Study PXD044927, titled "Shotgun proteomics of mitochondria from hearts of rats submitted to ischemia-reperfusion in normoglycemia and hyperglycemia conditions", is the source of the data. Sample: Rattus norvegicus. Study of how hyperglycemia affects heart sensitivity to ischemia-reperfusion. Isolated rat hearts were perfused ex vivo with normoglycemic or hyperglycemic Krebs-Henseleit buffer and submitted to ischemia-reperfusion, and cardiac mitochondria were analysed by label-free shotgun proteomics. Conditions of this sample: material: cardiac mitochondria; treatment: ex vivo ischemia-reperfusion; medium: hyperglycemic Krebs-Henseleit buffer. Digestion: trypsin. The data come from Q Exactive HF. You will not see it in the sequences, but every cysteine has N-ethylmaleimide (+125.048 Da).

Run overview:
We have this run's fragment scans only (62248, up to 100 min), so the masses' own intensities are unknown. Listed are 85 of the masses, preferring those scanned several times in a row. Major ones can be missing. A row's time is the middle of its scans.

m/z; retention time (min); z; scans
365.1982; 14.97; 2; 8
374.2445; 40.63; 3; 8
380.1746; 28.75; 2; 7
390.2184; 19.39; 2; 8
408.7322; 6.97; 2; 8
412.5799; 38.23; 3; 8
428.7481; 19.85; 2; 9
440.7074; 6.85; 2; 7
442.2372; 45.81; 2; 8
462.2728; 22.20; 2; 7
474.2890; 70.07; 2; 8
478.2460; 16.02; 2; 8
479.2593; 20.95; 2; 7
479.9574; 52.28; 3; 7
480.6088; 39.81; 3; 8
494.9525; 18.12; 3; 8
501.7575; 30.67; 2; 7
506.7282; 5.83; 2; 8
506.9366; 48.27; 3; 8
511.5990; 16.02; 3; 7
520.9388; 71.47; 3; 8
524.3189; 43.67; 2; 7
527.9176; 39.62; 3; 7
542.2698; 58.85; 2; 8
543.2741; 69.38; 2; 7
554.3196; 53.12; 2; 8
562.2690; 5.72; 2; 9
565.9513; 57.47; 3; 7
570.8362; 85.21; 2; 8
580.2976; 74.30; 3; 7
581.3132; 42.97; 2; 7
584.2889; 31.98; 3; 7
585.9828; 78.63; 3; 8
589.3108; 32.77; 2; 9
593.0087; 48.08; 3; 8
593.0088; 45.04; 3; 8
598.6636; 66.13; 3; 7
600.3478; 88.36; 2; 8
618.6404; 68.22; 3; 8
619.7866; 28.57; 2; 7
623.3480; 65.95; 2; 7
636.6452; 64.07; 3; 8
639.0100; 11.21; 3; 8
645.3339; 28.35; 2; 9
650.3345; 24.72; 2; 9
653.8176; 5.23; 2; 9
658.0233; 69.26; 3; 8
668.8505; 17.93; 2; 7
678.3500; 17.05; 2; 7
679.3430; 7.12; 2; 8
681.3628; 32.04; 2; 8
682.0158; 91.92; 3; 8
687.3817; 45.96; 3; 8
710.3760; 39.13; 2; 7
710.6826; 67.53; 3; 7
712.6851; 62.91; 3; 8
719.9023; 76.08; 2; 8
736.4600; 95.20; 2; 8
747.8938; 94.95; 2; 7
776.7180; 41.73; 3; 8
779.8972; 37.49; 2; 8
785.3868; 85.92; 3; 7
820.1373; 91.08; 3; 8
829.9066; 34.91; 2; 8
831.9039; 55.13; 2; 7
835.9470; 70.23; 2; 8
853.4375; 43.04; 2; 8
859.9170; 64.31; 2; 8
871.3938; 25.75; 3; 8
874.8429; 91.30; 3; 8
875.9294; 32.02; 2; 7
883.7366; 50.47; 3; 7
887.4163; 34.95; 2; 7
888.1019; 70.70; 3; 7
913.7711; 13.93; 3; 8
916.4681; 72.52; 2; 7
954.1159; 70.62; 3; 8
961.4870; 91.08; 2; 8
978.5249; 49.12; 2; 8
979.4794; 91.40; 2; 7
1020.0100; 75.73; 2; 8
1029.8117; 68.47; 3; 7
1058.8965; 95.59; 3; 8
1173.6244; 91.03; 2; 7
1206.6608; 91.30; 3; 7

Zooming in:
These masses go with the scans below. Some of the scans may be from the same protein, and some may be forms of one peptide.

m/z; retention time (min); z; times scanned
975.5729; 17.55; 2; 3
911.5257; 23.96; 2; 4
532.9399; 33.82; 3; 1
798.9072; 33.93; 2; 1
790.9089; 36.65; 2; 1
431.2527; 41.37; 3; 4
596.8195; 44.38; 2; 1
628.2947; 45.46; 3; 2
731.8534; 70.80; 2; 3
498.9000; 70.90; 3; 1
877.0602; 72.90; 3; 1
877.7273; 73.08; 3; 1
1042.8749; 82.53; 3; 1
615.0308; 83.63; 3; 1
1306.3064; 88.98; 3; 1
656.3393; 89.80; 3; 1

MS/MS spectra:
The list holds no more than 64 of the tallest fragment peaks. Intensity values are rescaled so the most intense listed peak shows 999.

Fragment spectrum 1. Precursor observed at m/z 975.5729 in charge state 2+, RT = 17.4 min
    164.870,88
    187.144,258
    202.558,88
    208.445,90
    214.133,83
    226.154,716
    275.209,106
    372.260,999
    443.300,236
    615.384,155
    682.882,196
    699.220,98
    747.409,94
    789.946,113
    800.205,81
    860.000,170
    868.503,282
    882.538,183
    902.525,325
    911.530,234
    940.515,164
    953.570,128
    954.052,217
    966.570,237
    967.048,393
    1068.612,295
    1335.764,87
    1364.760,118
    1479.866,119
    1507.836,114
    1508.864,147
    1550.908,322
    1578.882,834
Identified fragments:
a2: 187.144
KP internal: 226.154
y2: 275.209
y3: 372.260
y4: 443.300
y6: 615.384
b15^2: 789.946
y16-17^2: 860.000
y16^2: 868.503
y9: 882.538
b17^2: 902.525
b8: 940.515
prec-18^2: 966.570
prec-17^2: 967.048
b9: 1068.612
b12: 1335.764
b14: 1507.836
y14-17: 1508.864
b15: 1578.882
Likeliest peptide: TIPITREEKPAVTAAPKK, probability 90%

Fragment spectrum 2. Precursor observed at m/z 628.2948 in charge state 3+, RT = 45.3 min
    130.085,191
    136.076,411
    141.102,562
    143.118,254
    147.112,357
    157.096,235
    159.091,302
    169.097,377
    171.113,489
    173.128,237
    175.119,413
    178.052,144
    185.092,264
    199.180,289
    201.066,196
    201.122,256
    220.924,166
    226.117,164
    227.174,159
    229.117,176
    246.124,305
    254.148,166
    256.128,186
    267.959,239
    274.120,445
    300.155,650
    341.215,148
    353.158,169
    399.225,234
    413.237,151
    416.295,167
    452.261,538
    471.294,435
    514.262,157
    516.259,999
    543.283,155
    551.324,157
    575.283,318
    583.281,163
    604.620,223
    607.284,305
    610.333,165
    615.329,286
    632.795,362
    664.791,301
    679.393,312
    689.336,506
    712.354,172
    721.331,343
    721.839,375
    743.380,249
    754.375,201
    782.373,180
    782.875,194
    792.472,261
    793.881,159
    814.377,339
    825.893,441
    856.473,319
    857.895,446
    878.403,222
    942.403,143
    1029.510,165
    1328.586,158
Identified fragments:
y1-17: 130.085
a2: 141.102
y1: 147.112
Imm-W: 159.091
b2: 169.097
b3: 256.128
y10-64^2: 575.283
y10^2: 607.284
y11-64^2: 632.795
y11^2: 664.791
y12-64^2: 689.336
y12^2: 721.331
b13-18^2: 721.839
y13-64^2: 782.373
y13-64^2 iso1: 782.875
y13^2: 814.377
y14-64^2: 825.893
y14^2: 857.895
y7-64: 878.403
y7: 942.403
y11: 1328.586
Likeliest peptide: APSWIDTGLSEM(+15.99)RM(+15.99)EK, probability 90%
Further peaks fit a co-eluting peptide: VAEVLQVPPM(+15.99)R, charge 2, m/z 627.85; its peaks: b2 171.113, y1 175.119, b3 300.155, b4 399.225, y4 516.259, y5 615.329, y7 856.473

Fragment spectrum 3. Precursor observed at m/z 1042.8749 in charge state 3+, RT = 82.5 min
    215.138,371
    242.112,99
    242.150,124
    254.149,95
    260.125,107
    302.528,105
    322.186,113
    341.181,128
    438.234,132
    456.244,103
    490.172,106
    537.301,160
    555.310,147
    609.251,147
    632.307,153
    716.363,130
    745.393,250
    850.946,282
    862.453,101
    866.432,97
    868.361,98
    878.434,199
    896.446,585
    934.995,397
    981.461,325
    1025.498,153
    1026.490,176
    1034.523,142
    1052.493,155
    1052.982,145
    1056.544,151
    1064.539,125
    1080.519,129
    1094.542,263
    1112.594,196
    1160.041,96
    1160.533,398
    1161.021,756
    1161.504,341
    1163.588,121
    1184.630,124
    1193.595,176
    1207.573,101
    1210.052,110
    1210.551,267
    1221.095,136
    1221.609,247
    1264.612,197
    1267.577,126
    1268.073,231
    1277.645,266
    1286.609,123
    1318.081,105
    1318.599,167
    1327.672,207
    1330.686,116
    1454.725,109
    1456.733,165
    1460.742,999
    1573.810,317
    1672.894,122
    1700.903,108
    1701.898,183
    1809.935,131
Identified fragments:
b2: 215.138
TGT-18 internal: 242.112
TGT internal: 260.125
b5-18: 456.244
b6-18: 555.310
y5: 632.307
y6: 745.393
y9: 1064.539
y22^2: 1163.588
y10: 1193.595
y23^2: 1221.095
y11: 1264.612
y24^2: 1277.645
b15: 1454.725
y28^2: 1456.733
y13: 1460.742
y14: 1573.810
y15: 1672.894
y16: 1809.935
Likeliest peptide: TLTGTVIDSGDGVTHVIPVAEGYVIGSCIK, probability 90%

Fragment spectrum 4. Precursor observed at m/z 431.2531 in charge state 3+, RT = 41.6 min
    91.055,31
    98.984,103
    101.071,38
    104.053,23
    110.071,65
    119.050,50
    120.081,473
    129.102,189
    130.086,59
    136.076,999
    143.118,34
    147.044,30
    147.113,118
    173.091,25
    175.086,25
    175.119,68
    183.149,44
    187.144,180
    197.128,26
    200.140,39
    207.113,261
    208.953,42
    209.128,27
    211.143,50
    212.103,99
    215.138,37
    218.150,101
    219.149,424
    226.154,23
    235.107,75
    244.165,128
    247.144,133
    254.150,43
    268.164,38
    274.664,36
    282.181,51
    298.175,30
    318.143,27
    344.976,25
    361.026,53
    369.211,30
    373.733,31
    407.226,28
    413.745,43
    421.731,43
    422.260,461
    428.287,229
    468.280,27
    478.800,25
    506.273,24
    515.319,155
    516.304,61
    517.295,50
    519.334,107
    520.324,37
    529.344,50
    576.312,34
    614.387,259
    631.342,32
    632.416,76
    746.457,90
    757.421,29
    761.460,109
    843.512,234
Identified fragments:
y1: 175.119
a2: 200.140
y7: 757.421
Likeliest peptide: NLPLPPPPPPPR, probability 45%; alternatively another sequence or form, probability 55%
Further peaks fit a co-eluting peptide: VFVSPLAK, charge 2, m/z 430.77; its peaks: y1 147.113, y2 218.150, b2 247.144, y4 428.287, y5 515.319, y6 614.387, y7 761.460

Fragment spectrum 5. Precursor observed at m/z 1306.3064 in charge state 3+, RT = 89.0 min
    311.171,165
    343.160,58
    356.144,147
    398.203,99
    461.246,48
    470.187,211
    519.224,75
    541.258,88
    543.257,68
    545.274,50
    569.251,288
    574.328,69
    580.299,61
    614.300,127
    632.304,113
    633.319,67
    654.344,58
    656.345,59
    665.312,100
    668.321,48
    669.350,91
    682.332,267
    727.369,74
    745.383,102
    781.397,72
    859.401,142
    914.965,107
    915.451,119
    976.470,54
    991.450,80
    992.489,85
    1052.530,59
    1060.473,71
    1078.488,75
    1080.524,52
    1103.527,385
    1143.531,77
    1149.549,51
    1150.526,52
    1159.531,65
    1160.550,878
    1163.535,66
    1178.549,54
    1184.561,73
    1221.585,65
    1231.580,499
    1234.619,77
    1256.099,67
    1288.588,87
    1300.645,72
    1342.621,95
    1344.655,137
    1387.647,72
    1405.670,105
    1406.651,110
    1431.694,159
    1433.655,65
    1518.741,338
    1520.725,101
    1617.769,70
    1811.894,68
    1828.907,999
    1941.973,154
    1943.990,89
Identified fragments:
PNV internal: 311.171
ENV internal: 343.160
PEE internal: 356.144
PNVS internal: 398.203
y4: 461.246
PEEN internal: 470.187
b6: 519.224
y9-18^2: 543.257
PEENV internal: 569.251
y5: 574.328
b7-18: 614.300
b7: 632.304
b8-18: 727.369
b8: 745.383
y7: 859.401
y17^2: 914.965
b10: 991.450
b11-18: 1060.473
b11: 1078.488
y9: 1103.527
y10-17: 1143.531
b12-18: 1159.531
y10: 1160.550
y11: 1231.580
b13-18: 1288.588
y12: 1344.655
b14-18: 1387.647
b14: 1405.670
y13: 1431.694
y14: 1518.741
y17-17: 1811.894
y17: 1828.907
y18: 1941.973
Likeliest peptide: ASATGMIIMDSVEVPEENVLPNVSSLAGPFGCLNTAR via the M+2 peak, probability 60%; alternatively ASATGMIIMDSVEVPEEN(+0.98)VLPNVSSLAGPFGCLNTAR via the M+1 peak, probability 30%

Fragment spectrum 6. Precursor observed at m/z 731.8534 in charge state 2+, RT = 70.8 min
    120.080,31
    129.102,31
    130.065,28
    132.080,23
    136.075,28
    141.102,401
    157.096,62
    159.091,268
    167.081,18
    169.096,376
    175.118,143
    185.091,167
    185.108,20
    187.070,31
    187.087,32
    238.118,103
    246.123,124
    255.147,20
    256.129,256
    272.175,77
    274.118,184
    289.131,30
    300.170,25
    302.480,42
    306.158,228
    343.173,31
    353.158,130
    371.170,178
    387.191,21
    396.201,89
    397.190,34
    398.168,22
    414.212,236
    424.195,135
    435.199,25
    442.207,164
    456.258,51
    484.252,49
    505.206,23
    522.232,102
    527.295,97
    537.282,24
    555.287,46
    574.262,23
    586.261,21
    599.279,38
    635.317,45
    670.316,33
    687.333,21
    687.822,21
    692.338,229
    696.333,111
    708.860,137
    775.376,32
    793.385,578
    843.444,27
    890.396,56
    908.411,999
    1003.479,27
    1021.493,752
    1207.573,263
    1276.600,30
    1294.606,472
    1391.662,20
Relative to scan 2, this peptide measures about 420.17 Da lighter. Shared peaks include scan 2's b2 and b3. Moved by the same mass: that scan's y7 to 522.232 (y4 here), y11 to 908.411 (y8 here).
Identified fragments:
a2: 141.102
PS-28 internal: 157.096
Imm-W: 159.091
PS-18 internal: 167.081
b2: 169.096
y1: 175.118
PS internal: 185.091
b3-18: 238.118
SW-28 internal: 246.123
b3: 256.129
WI-28 internal: 272.175
SW internal: 274.118
y2-17: 289.131
WI internal: 300.170
y2: 306.158
PSW-18 internal: 353.158
PSW internal: 371.170
a4: 414.212
b4-18: 424.195
y3: 435.199
b4: 442.207
PSWI internal: 484.252
y4-17: 505.206
y4: 522.232
a5: 527.295
b5-18: 537.282
b5: 555.287
PSWID internal: 599.279
y5: 635.317
b6: 670.316
y12-18^2: 687.333
y12-17^2: 687.822
y6: 692.338
y12^2: 696.333
y7-18: 775.376
y7: 793.385
y8-18: 890.396
y8: 908.411
y9-18: 1003.479
y9: 1021.493
y10: 1207.573
y11-18: 1276.600
y11: 1294.606
y12: 1391.662
Likeliest peptide: APSWIDTGLSEMR, probability 99%

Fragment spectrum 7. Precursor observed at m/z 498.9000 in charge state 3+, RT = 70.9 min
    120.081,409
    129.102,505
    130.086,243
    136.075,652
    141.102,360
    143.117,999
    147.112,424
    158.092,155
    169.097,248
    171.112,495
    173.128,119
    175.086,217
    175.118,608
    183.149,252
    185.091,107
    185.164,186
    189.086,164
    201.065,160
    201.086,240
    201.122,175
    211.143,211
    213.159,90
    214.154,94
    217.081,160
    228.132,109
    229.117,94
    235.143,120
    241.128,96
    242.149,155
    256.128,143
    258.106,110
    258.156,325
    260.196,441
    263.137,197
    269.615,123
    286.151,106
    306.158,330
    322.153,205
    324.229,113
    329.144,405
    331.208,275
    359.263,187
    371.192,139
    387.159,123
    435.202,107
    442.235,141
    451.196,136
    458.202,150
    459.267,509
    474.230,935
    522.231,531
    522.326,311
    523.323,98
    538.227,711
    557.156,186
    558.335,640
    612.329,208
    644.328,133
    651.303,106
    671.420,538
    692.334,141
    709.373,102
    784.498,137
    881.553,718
Compared with scan 6, the neutral mass is about 31.99 Da heavier. Recurring here: that scan's b2, b3 and y1.
Identified fragments:
a2: 141.102
y1-17: 158.092
b2: 169.097
y1: 175.118
a3: 228.132
b3: 256.128
y2-64: 258.156
y4^2: 269.615
y2: 322.153
y3: 451.196
b4: 458.202
y4-64: 474.230
y4: 538.227
Likeliest peptide: APSW(+15.99)IDTGLSEM(+15.99)R, probability 75%; alternatively another sequence or form, probability 25%

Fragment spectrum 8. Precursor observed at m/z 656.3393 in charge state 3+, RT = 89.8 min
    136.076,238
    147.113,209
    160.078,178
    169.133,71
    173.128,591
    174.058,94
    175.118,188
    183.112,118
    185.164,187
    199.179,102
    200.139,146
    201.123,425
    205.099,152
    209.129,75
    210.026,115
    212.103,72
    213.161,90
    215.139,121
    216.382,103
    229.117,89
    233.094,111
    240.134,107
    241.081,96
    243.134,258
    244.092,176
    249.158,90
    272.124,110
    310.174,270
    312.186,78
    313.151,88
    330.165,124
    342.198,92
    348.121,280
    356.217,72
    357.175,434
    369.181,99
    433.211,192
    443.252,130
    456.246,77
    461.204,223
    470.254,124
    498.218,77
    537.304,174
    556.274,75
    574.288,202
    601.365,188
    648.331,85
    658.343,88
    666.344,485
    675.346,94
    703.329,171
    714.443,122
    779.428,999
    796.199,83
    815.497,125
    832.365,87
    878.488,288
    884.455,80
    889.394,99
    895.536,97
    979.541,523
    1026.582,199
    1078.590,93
Identified fragments:
Imm-Y: 136.076
y1: 147.113
VT-28 internal: 173.128
VT-18 internal: 183.112
VI-28 internal: 185.164
VT internal: 201.123
a2: 205.099
VI internal: 213.161
LE-28 internal: 215.139
DL internal: 229.117
b2: 233.094
LE internal: 243.134
EN internal: 244.092
y2: 310.174
TDL internal: 330.165
b3: 348.121
LLE internal: 356.217
IEN internal: 357.175
a4: 433.211
VIEN internal: 456.246
b4: 461.204
y4: 537.304
b5-18: 556.274
b5: 574.288
y5-18: 648.331
y5: 666.344
b6: 703.329
y6: 779.428
b7: 832.365
y7: 878.488
b8: 889.394
y8: 979.541
Likeliest peptide: MTDLLEEGVTVIENIYK, probability 99%

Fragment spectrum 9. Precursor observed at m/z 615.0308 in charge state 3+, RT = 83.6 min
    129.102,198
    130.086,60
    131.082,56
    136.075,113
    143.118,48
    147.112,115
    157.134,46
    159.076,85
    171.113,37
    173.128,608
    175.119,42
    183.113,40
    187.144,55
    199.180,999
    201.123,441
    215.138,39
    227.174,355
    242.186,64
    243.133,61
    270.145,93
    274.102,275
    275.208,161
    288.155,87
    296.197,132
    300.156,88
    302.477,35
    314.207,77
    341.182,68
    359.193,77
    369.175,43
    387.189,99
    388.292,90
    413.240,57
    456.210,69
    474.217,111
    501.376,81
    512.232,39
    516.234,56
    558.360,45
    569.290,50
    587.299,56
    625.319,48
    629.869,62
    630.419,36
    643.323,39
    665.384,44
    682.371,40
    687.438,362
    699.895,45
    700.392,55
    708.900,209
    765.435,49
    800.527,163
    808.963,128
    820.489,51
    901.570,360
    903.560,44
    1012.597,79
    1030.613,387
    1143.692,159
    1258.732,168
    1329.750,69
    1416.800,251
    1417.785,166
Identified fragments:
y1-18: 129.102
y1-17: 130.086
SA-28 internal: 131.082
IG-28 internal: 143.118
y1: 147.112
SA internal: 159.076
IG internal: 171.113
LS-28 internal: 173.128
LS-18 internal: 183.113
TI-28 internal: 187.144
a2: 199.180
LS internal: 201.123
TI internal: 215.138
b2: 227.174
LK internal: 242.186
IE internal: 243.133
SIS-18 internal: 270.145
SAD internal: 274.102
y2: 275.208
SIS internal: 288.155
b3-18: 296.197
ADI internal: 300.156
b3: 314.207
SISA internal: 359.193
ISAD internal: 387.189
y3: 388.292
IGEI internal: 413.240
y4: 501.376
y11^2: 629.869
y5: 630.419
y12^2: 665.384
b7-18: 682.371
y6: 687.438
y13-18^2: 699.895
b7: 700.392
y13^2: 708.900
y14^2: 765.435
y7: 800.527
y15^2: 808.963
y8: 901.570
y9-18: 1012.597
y9: 1030.613
y10: 1143.692
y11: 1258.732
y12: 1329.750
y13: 1416.800
Likeliest peptide: ILSISADIETIGEILKK, probability 99%

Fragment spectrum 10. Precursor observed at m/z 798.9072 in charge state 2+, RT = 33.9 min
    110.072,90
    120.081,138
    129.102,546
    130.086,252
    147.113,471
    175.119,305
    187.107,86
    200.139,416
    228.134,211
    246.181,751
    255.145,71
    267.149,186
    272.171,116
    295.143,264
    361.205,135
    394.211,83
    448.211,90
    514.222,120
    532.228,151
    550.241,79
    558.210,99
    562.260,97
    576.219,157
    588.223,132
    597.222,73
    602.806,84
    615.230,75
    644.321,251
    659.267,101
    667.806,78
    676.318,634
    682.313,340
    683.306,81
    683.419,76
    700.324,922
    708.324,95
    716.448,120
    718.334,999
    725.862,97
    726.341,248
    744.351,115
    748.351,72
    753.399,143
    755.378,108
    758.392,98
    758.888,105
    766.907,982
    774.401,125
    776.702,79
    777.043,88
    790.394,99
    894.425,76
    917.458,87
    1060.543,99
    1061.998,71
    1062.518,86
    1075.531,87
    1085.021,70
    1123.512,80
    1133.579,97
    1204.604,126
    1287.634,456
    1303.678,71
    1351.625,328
Identified fragments:
Imm-F: 120.081
y1-18: 129.102
y1-17: 130.086
y1: 147.113
y2: 246.181
y3: 361.205
b9^2: 562.260
b11-17^2: 667.806
b5: 676.318
b12^2: 725.862
prec-64^2: 766.907
prec-17^2: 790.394
b9: 1123.512
b11-64: 1287.634
y11-17: 1303.678
b11: 1351.625
Likeliest peptide: M(+15.99)EKDRFSVNLDVK, probability 90%

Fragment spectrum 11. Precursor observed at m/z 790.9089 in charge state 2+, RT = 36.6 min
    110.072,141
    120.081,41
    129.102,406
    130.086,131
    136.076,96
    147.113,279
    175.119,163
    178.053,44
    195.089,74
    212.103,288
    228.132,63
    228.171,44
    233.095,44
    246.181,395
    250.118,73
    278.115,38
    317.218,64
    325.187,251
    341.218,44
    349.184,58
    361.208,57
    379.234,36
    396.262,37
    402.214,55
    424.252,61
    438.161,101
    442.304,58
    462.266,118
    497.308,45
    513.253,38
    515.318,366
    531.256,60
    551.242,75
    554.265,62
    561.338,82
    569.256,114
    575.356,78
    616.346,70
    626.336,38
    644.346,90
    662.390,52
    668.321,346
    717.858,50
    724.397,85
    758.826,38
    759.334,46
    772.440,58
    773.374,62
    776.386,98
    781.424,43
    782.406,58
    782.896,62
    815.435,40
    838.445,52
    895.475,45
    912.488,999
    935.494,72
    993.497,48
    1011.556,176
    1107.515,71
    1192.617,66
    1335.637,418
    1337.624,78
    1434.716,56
Against scan 10, this peptide measures about 16.00 Da lighter. The peaks in common include that scan's y1, y2 and y3. Moved by the same mass, divided by the ion's charge: that scan's b9 to 1107.515, b9^2 to 554.265, b11 to 1335.637, b12^2 to 717.858.
Identified fragments:
Imm-F: 120.081
y1-18: 129.102
y1-17: 130.086
y1: 147.113
y2-18: 228.171
a2: 233.095
y2: 246.181
y3: 361.208
b9^2: 554.265
b11^2: 668.321
b12^2: 717.858
b9: 1107.515
b11: 1335.637
b12: 1434.716
Likeliest peptide: MEKDRFSVNLDVK, probability 99%

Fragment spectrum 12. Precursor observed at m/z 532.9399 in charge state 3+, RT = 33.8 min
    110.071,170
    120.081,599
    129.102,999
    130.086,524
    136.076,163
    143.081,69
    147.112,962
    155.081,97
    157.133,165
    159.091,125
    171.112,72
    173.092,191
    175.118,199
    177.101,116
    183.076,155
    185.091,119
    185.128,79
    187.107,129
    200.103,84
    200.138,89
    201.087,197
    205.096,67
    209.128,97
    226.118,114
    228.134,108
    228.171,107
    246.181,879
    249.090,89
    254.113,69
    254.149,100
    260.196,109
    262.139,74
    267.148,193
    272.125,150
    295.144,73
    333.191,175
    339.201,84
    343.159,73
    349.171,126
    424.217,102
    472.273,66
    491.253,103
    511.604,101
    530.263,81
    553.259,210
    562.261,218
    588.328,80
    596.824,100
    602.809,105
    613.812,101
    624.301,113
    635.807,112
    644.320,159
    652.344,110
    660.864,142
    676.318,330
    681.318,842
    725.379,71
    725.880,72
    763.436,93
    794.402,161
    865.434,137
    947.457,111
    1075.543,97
The same neutral mass as scan 10, in a different charge state and at about the same time. Shared peaks include scan 10's b5, b9^2, y1 and y2.
Identified fragments:
Imm-F: 120.081
y1-18: 129.102
y1-17: 130.086
y1: 147.112
y2-18: 228.171
y2: 246.181
a2: 249.090
NLD internal: 343.159
prec-64^3: 511.604
b9-18^2: 553.259
b9^2: 562.261
y5: 588.328
y10^2: 596.824
y11-17^2: 652.344
y11^2: 660.864
b5: 676.318
y12^2: 725.379
y12^2 iso1: 725.880
Likeliest peptide: M(+15.99)EKDRFSVNLDVK, probability 99%

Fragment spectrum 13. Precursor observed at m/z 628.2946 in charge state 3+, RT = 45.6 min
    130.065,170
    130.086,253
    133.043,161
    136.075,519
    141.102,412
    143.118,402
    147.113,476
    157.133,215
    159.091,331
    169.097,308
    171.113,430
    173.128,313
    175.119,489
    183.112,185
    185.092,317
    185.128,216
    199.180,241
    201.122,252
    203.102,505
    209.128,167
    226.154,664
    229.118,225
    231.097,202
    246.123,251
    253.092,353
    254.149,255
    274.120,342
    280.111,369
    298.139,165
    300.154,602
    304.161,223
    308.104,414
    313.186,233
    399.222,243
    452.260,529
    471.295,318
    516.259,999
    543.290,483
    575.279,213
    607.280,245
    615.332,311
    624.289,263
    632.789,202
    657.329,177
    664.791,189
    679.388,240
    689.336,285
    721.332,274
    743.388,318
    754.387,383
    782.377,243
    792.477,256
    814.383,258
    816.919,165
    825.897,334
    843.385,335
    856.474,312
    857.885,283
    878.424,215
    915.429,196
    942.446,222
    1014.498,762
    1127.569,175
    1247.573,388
The same precursor as scan 2 and at about the same time. The peaks in common include scan 2's b2, y1, y10^2, y11^2, y12^2, y13^2 and y14^2.
Identified fragments:
y1-17: 130.086
a2: 141.102
y1: 147.113
Imm-W: 159.091
b2: 169.097
y10-64^2: 575.279
y10^2: 607.280
y11-64^2: 632.789
y11^2: 664.791
y12-64^2: 689.336
y12^2: 721.332
y13-64^2: 782.377
y13^2: 814.383
y14^2: 857.885
Likeliest peptide: APSWIDTGLSEM(+15.99)RM(+15.99)EK, probability 90%
Further peaks fit a co-eluting peptide: VAEVLQVPPM(+15.99)R, charge 2, m/z 627.85; its peaks: b2 171.113, y1 175.119, b3 300.154, b4 399.222, y4 516.259, y6 743.388, y7 856.474

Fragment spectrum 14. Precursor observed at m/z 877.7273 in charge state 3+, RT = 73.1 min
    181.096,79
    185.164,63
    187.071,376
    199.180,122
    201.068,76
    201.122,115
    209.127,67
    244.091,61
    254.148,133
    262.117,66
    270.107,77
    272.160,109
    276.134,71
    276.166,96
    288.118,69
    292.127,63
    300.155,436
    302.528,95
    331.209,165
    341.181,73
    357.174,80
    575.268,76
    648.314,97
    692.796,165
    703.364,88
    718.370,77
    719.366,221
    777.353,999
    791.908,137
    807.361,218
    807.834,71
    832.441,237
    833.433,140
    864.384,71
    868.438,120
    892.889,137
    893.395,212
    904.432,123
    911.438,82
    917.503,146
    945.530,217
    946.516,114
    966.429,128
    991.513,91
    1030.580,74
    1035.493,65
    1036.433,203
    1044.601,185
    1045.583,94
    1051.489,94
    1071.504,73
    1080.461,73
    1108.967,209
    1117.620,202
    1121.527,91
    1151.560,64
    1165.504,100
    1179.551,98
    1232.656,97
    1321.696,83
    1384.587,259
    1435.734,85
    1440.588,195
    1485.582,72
Identified fragments:
b2: 187.071
DPG internal: 270.107
a3: 272.160
y2: 276.166
b3: 300.155
y13^2: 692.796
y7: 777.353
y16^2: 864.384
y17^2: 892.889
y17^2 iso1: 893.395
y18^2: 966.429
y10: 1036.433
y19^2: 1080.461
y20^2: 1108.967
y21^2: 1165.504
y13: 1384.587
Likeliest peptide: GELLGCFGLTEPNHGSDPGSMETR via the M+2 peak, probability 99%

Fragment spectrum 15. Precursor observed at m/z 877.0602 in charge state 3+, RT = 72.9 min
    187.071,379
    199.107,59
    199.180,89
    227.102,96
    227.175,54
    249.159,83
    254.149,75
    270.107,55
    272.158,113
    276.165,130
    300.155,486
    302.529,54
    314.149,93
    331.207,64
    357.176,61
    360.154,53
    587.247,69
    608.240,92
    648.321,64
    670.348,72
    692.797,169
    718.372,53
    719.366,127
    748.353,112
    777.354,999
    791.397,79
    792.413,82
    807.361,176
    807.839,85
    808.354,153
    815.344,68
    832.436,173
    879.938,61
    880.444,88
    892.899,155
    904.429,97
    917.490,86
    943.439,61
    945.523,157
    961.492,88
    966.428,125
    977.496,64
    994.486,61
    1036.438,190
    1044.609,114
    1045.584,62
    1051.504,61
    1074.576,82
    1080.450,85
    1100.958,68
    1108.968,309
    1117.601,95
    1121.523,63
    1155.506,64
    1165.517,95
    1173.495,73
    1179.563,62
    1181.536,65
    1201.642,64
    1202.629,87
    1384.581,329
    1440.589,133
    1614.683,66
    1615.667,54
Identified fragments:
b2: 187.071
EP-28 internal: 199.107
LL-28 internal: 199.180
EP internal: 227.102
LL internal: 227.175
DPG internal: 270.107
a3: 272.158
y2: 276.165
b3: 300.155
y11^2: 587.247
PNHGSD internal: 608.240
y13^2: 692.797
y7: 777.354
y15^2: 807.839
y17^2: 892.899
y18^2: 966.428
y10: 1036.438
y19^2: 1080.450
y20^2: 1108.968
y11-18: 1155.506
y21^2: 1165.517
y11: 1173.495
y13: 1384.581
y15: 1614.683
Likeliest peptide: GELLGCFGLTEPNHGSDPGSMETR, probability 99%

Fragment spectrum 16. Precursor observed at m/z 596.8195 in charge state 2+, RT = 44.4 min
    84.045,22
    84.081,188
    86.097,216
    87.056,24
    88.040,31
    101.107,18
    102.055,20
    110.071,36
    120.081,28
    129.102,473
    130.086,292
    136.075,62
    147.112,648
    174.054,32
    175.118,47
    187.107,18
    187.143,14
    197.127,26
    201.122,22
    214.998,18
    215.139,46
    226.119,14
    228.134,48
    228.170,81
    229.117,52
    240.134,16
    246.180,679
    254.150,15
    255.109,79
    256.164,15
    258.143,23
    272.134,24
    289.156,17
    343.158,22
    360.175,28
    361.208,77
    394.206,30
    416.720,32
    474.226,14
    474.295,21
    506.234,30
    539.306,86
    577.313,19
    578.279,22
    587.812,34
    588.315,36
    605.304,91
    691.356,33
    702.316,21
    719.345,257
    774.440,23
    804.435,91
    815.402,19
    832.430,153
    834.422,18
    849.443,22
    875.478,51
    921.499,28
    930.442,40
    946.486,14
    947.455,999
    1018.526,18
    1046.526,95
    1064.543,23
Relative to scan 11, this peptide measures about 388.18 Da lighter. The peaks in common include scan 11's y1, y2 and y3. Shifted by that mass, divided by the ion's charge: that scan's b9 to 719.345 (b6 here), b9^2 to 360.175 (b6^2 here), b11 to 947.455 (b8 here), b11^2 to 474.226 (b8^2 here), b12 to 1046.526 (b9 here).
Identified fragments:
Imm-K-17: 84.081
Imm-L/I: 86.097
Imm-N: 87.056
a1: 88.040
Imm-K: 101.107
Imm-F: 120.081
y1-18: 129.102
y1-17: 130.086
y1: 147.112
SV internal: 187.107
LD-28 internal: 201.122
NL internal: 228.134
y2-18: 228.170
LD internal: 229.117
y2: 246.180
b2-17: 255.109
b2: 272.134
NLD internal: 343.158
b6^2: 360.175
y3: 361.208
b7^2: 416.720
b8^2: 474.226
y4: 474.295
b4: 506.234
y9^2: 539.306
prec-18^2: 587.812
prec-18^2 iso1: 588.315
b5: 605.304
b6-17: 702.316
b6: 719.345
y7: 774.440
a7: 804.435
b7-17: 815.402
b7: 832.430
y8: 921.499
b8: 947.455
a9: 1018.526
b9: 1046.526
Likeliest peptide: DRFSVNLDVK, probability 99%

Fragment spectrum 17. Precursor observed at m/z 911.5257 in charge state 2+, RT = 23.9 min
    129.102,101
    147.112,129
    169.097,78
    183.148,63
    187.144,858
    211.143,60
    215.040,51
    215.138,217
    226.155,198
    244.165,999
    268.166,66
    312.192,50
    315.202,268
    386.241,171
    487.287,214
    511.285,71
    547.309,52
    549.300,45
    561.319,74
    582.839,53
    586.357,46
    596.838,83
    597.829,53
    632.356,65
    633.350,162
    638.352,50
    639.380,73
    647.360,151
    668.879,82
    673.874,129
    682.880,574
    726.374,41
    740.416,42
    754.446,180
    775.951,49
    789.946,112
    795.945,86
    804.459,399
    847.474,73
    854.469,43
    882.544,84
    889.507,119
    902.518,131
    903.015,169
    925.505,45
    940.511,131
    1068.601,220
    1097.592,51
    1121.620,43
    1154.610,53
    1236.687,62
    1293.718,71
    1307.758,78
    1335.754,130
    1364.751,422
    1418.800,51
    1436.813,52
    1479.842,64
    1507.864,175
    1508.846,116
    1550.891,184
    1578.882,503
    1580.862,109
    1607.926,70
Against scan 1, this peptide measures about 128.09 Da lighter. Recurring here: scan 1's b8, b9, b12, b14, b15 and b15^2. Moved by the same mass: that scan's y2 to 147.112 (y1 here), y3 to 244.165 (y2 here), y4 to 315.202 (y3 here), y6 to 487.287 (y5 here), y9 to 754.446 (y8 here).
Identified fragments:
y1-18: 129.102
y1: 147.112
PA internal: 169.097
IP-28 internal: 183.148
a2: 187.144
IP internal: 211.143
b2: 215.138
y2-18: 226.155
y2: 244.165
PAV internal: 268.166
b3: 312.192
y3: 315.202
y4: 386.241
y5: 487.287
PAVTAA internal: 511.285
y6: 586.357
y7-18: 639.380
PITREE internal: 726.374
y8: 754.446
b15^2: 789.946
y15-17^2: 795.945
y15^2: 804.459
y9: 882.544
prec-18^2: 902.518
prec-17^2: 903.015
b8: 940.511
b9: 1068.601
b11: 1236.687
b12: 1335.754
b13-18: 1418.800
b13: 1436.813
b14: 1507.864
a15: 1550.891
b15: 1578.882
y15: 1607.926
Likeliest peptide: TIPITREEKPAVTAAPK, probability 99%

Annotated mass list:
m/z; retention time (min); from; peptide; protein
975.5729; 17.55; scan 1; TIPITREEKPAVTAAPKK; Cryab
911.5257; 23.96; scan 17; TIPITREEKPAVTAAPK; Cryab
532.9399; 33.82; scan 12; M(+15.99)EKDRFSVNLDVK; Cryab
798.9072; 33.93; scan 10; M(+15.99)EKDRFSVNLDVK; Cryab
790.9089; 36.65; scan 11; MEKDRFSVNLDVK; Cryab
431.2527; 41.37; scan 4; NLPLPPPPPPPR (only a guess); a variant or close relative of Hnrnpk, if the peptide is right
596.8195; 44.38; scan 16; DRFSVNLDVK; Cryab
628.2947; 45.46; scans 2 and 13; APSWIDTGLSEM(+15.99)RM(+15.99)EK; Cryab
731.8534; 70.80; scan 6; APSWIDTGLSEMR; Cryab
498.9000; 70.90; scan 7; APSW(+15.99)IDTGLSEM(+15.99)R (uncertain); Cryab, if the peptide is right
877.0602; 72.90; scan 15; GELLGCFGLTEPNHGSDPGSMETR; Gcdh
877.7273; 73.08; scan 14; GELLGCFGLTEPNHGSDPGSMETR via the M+2 peak; Gcdh
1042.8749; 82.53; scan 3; TLTGTVIDSGDGVTHVIPVAEGYVIGSCIK; Actr3
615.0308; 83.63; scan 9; ILSISADIETIGEILKK; Hnrnpk
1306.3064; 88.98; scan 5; ASATGMIIMDSVEVPEENVLPNVSSLAGPFGCLNTAR via the M+2 peak (uncertain); Gcdh
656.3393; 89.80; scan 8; MTDLLEEGVTVIENIYK; Stxbp3

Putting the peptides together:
- Scans 1, 2, 6, 10, 11, 12, 13, 16 and 17: 6 peptides of Alpha-crystallin B chain (Cryab, P23928). These scans cover residues 57-82 and 158-175 of its 175 residues. Scan 7 may belong here too.
- Scans 5, 14 and 15: 2 peptides of Glutaryl-CoA dehydrogenase, mitochondrial (Gcdh, A6IY64). These scans cover residues 180-203 and 267-303 of its 447 residues.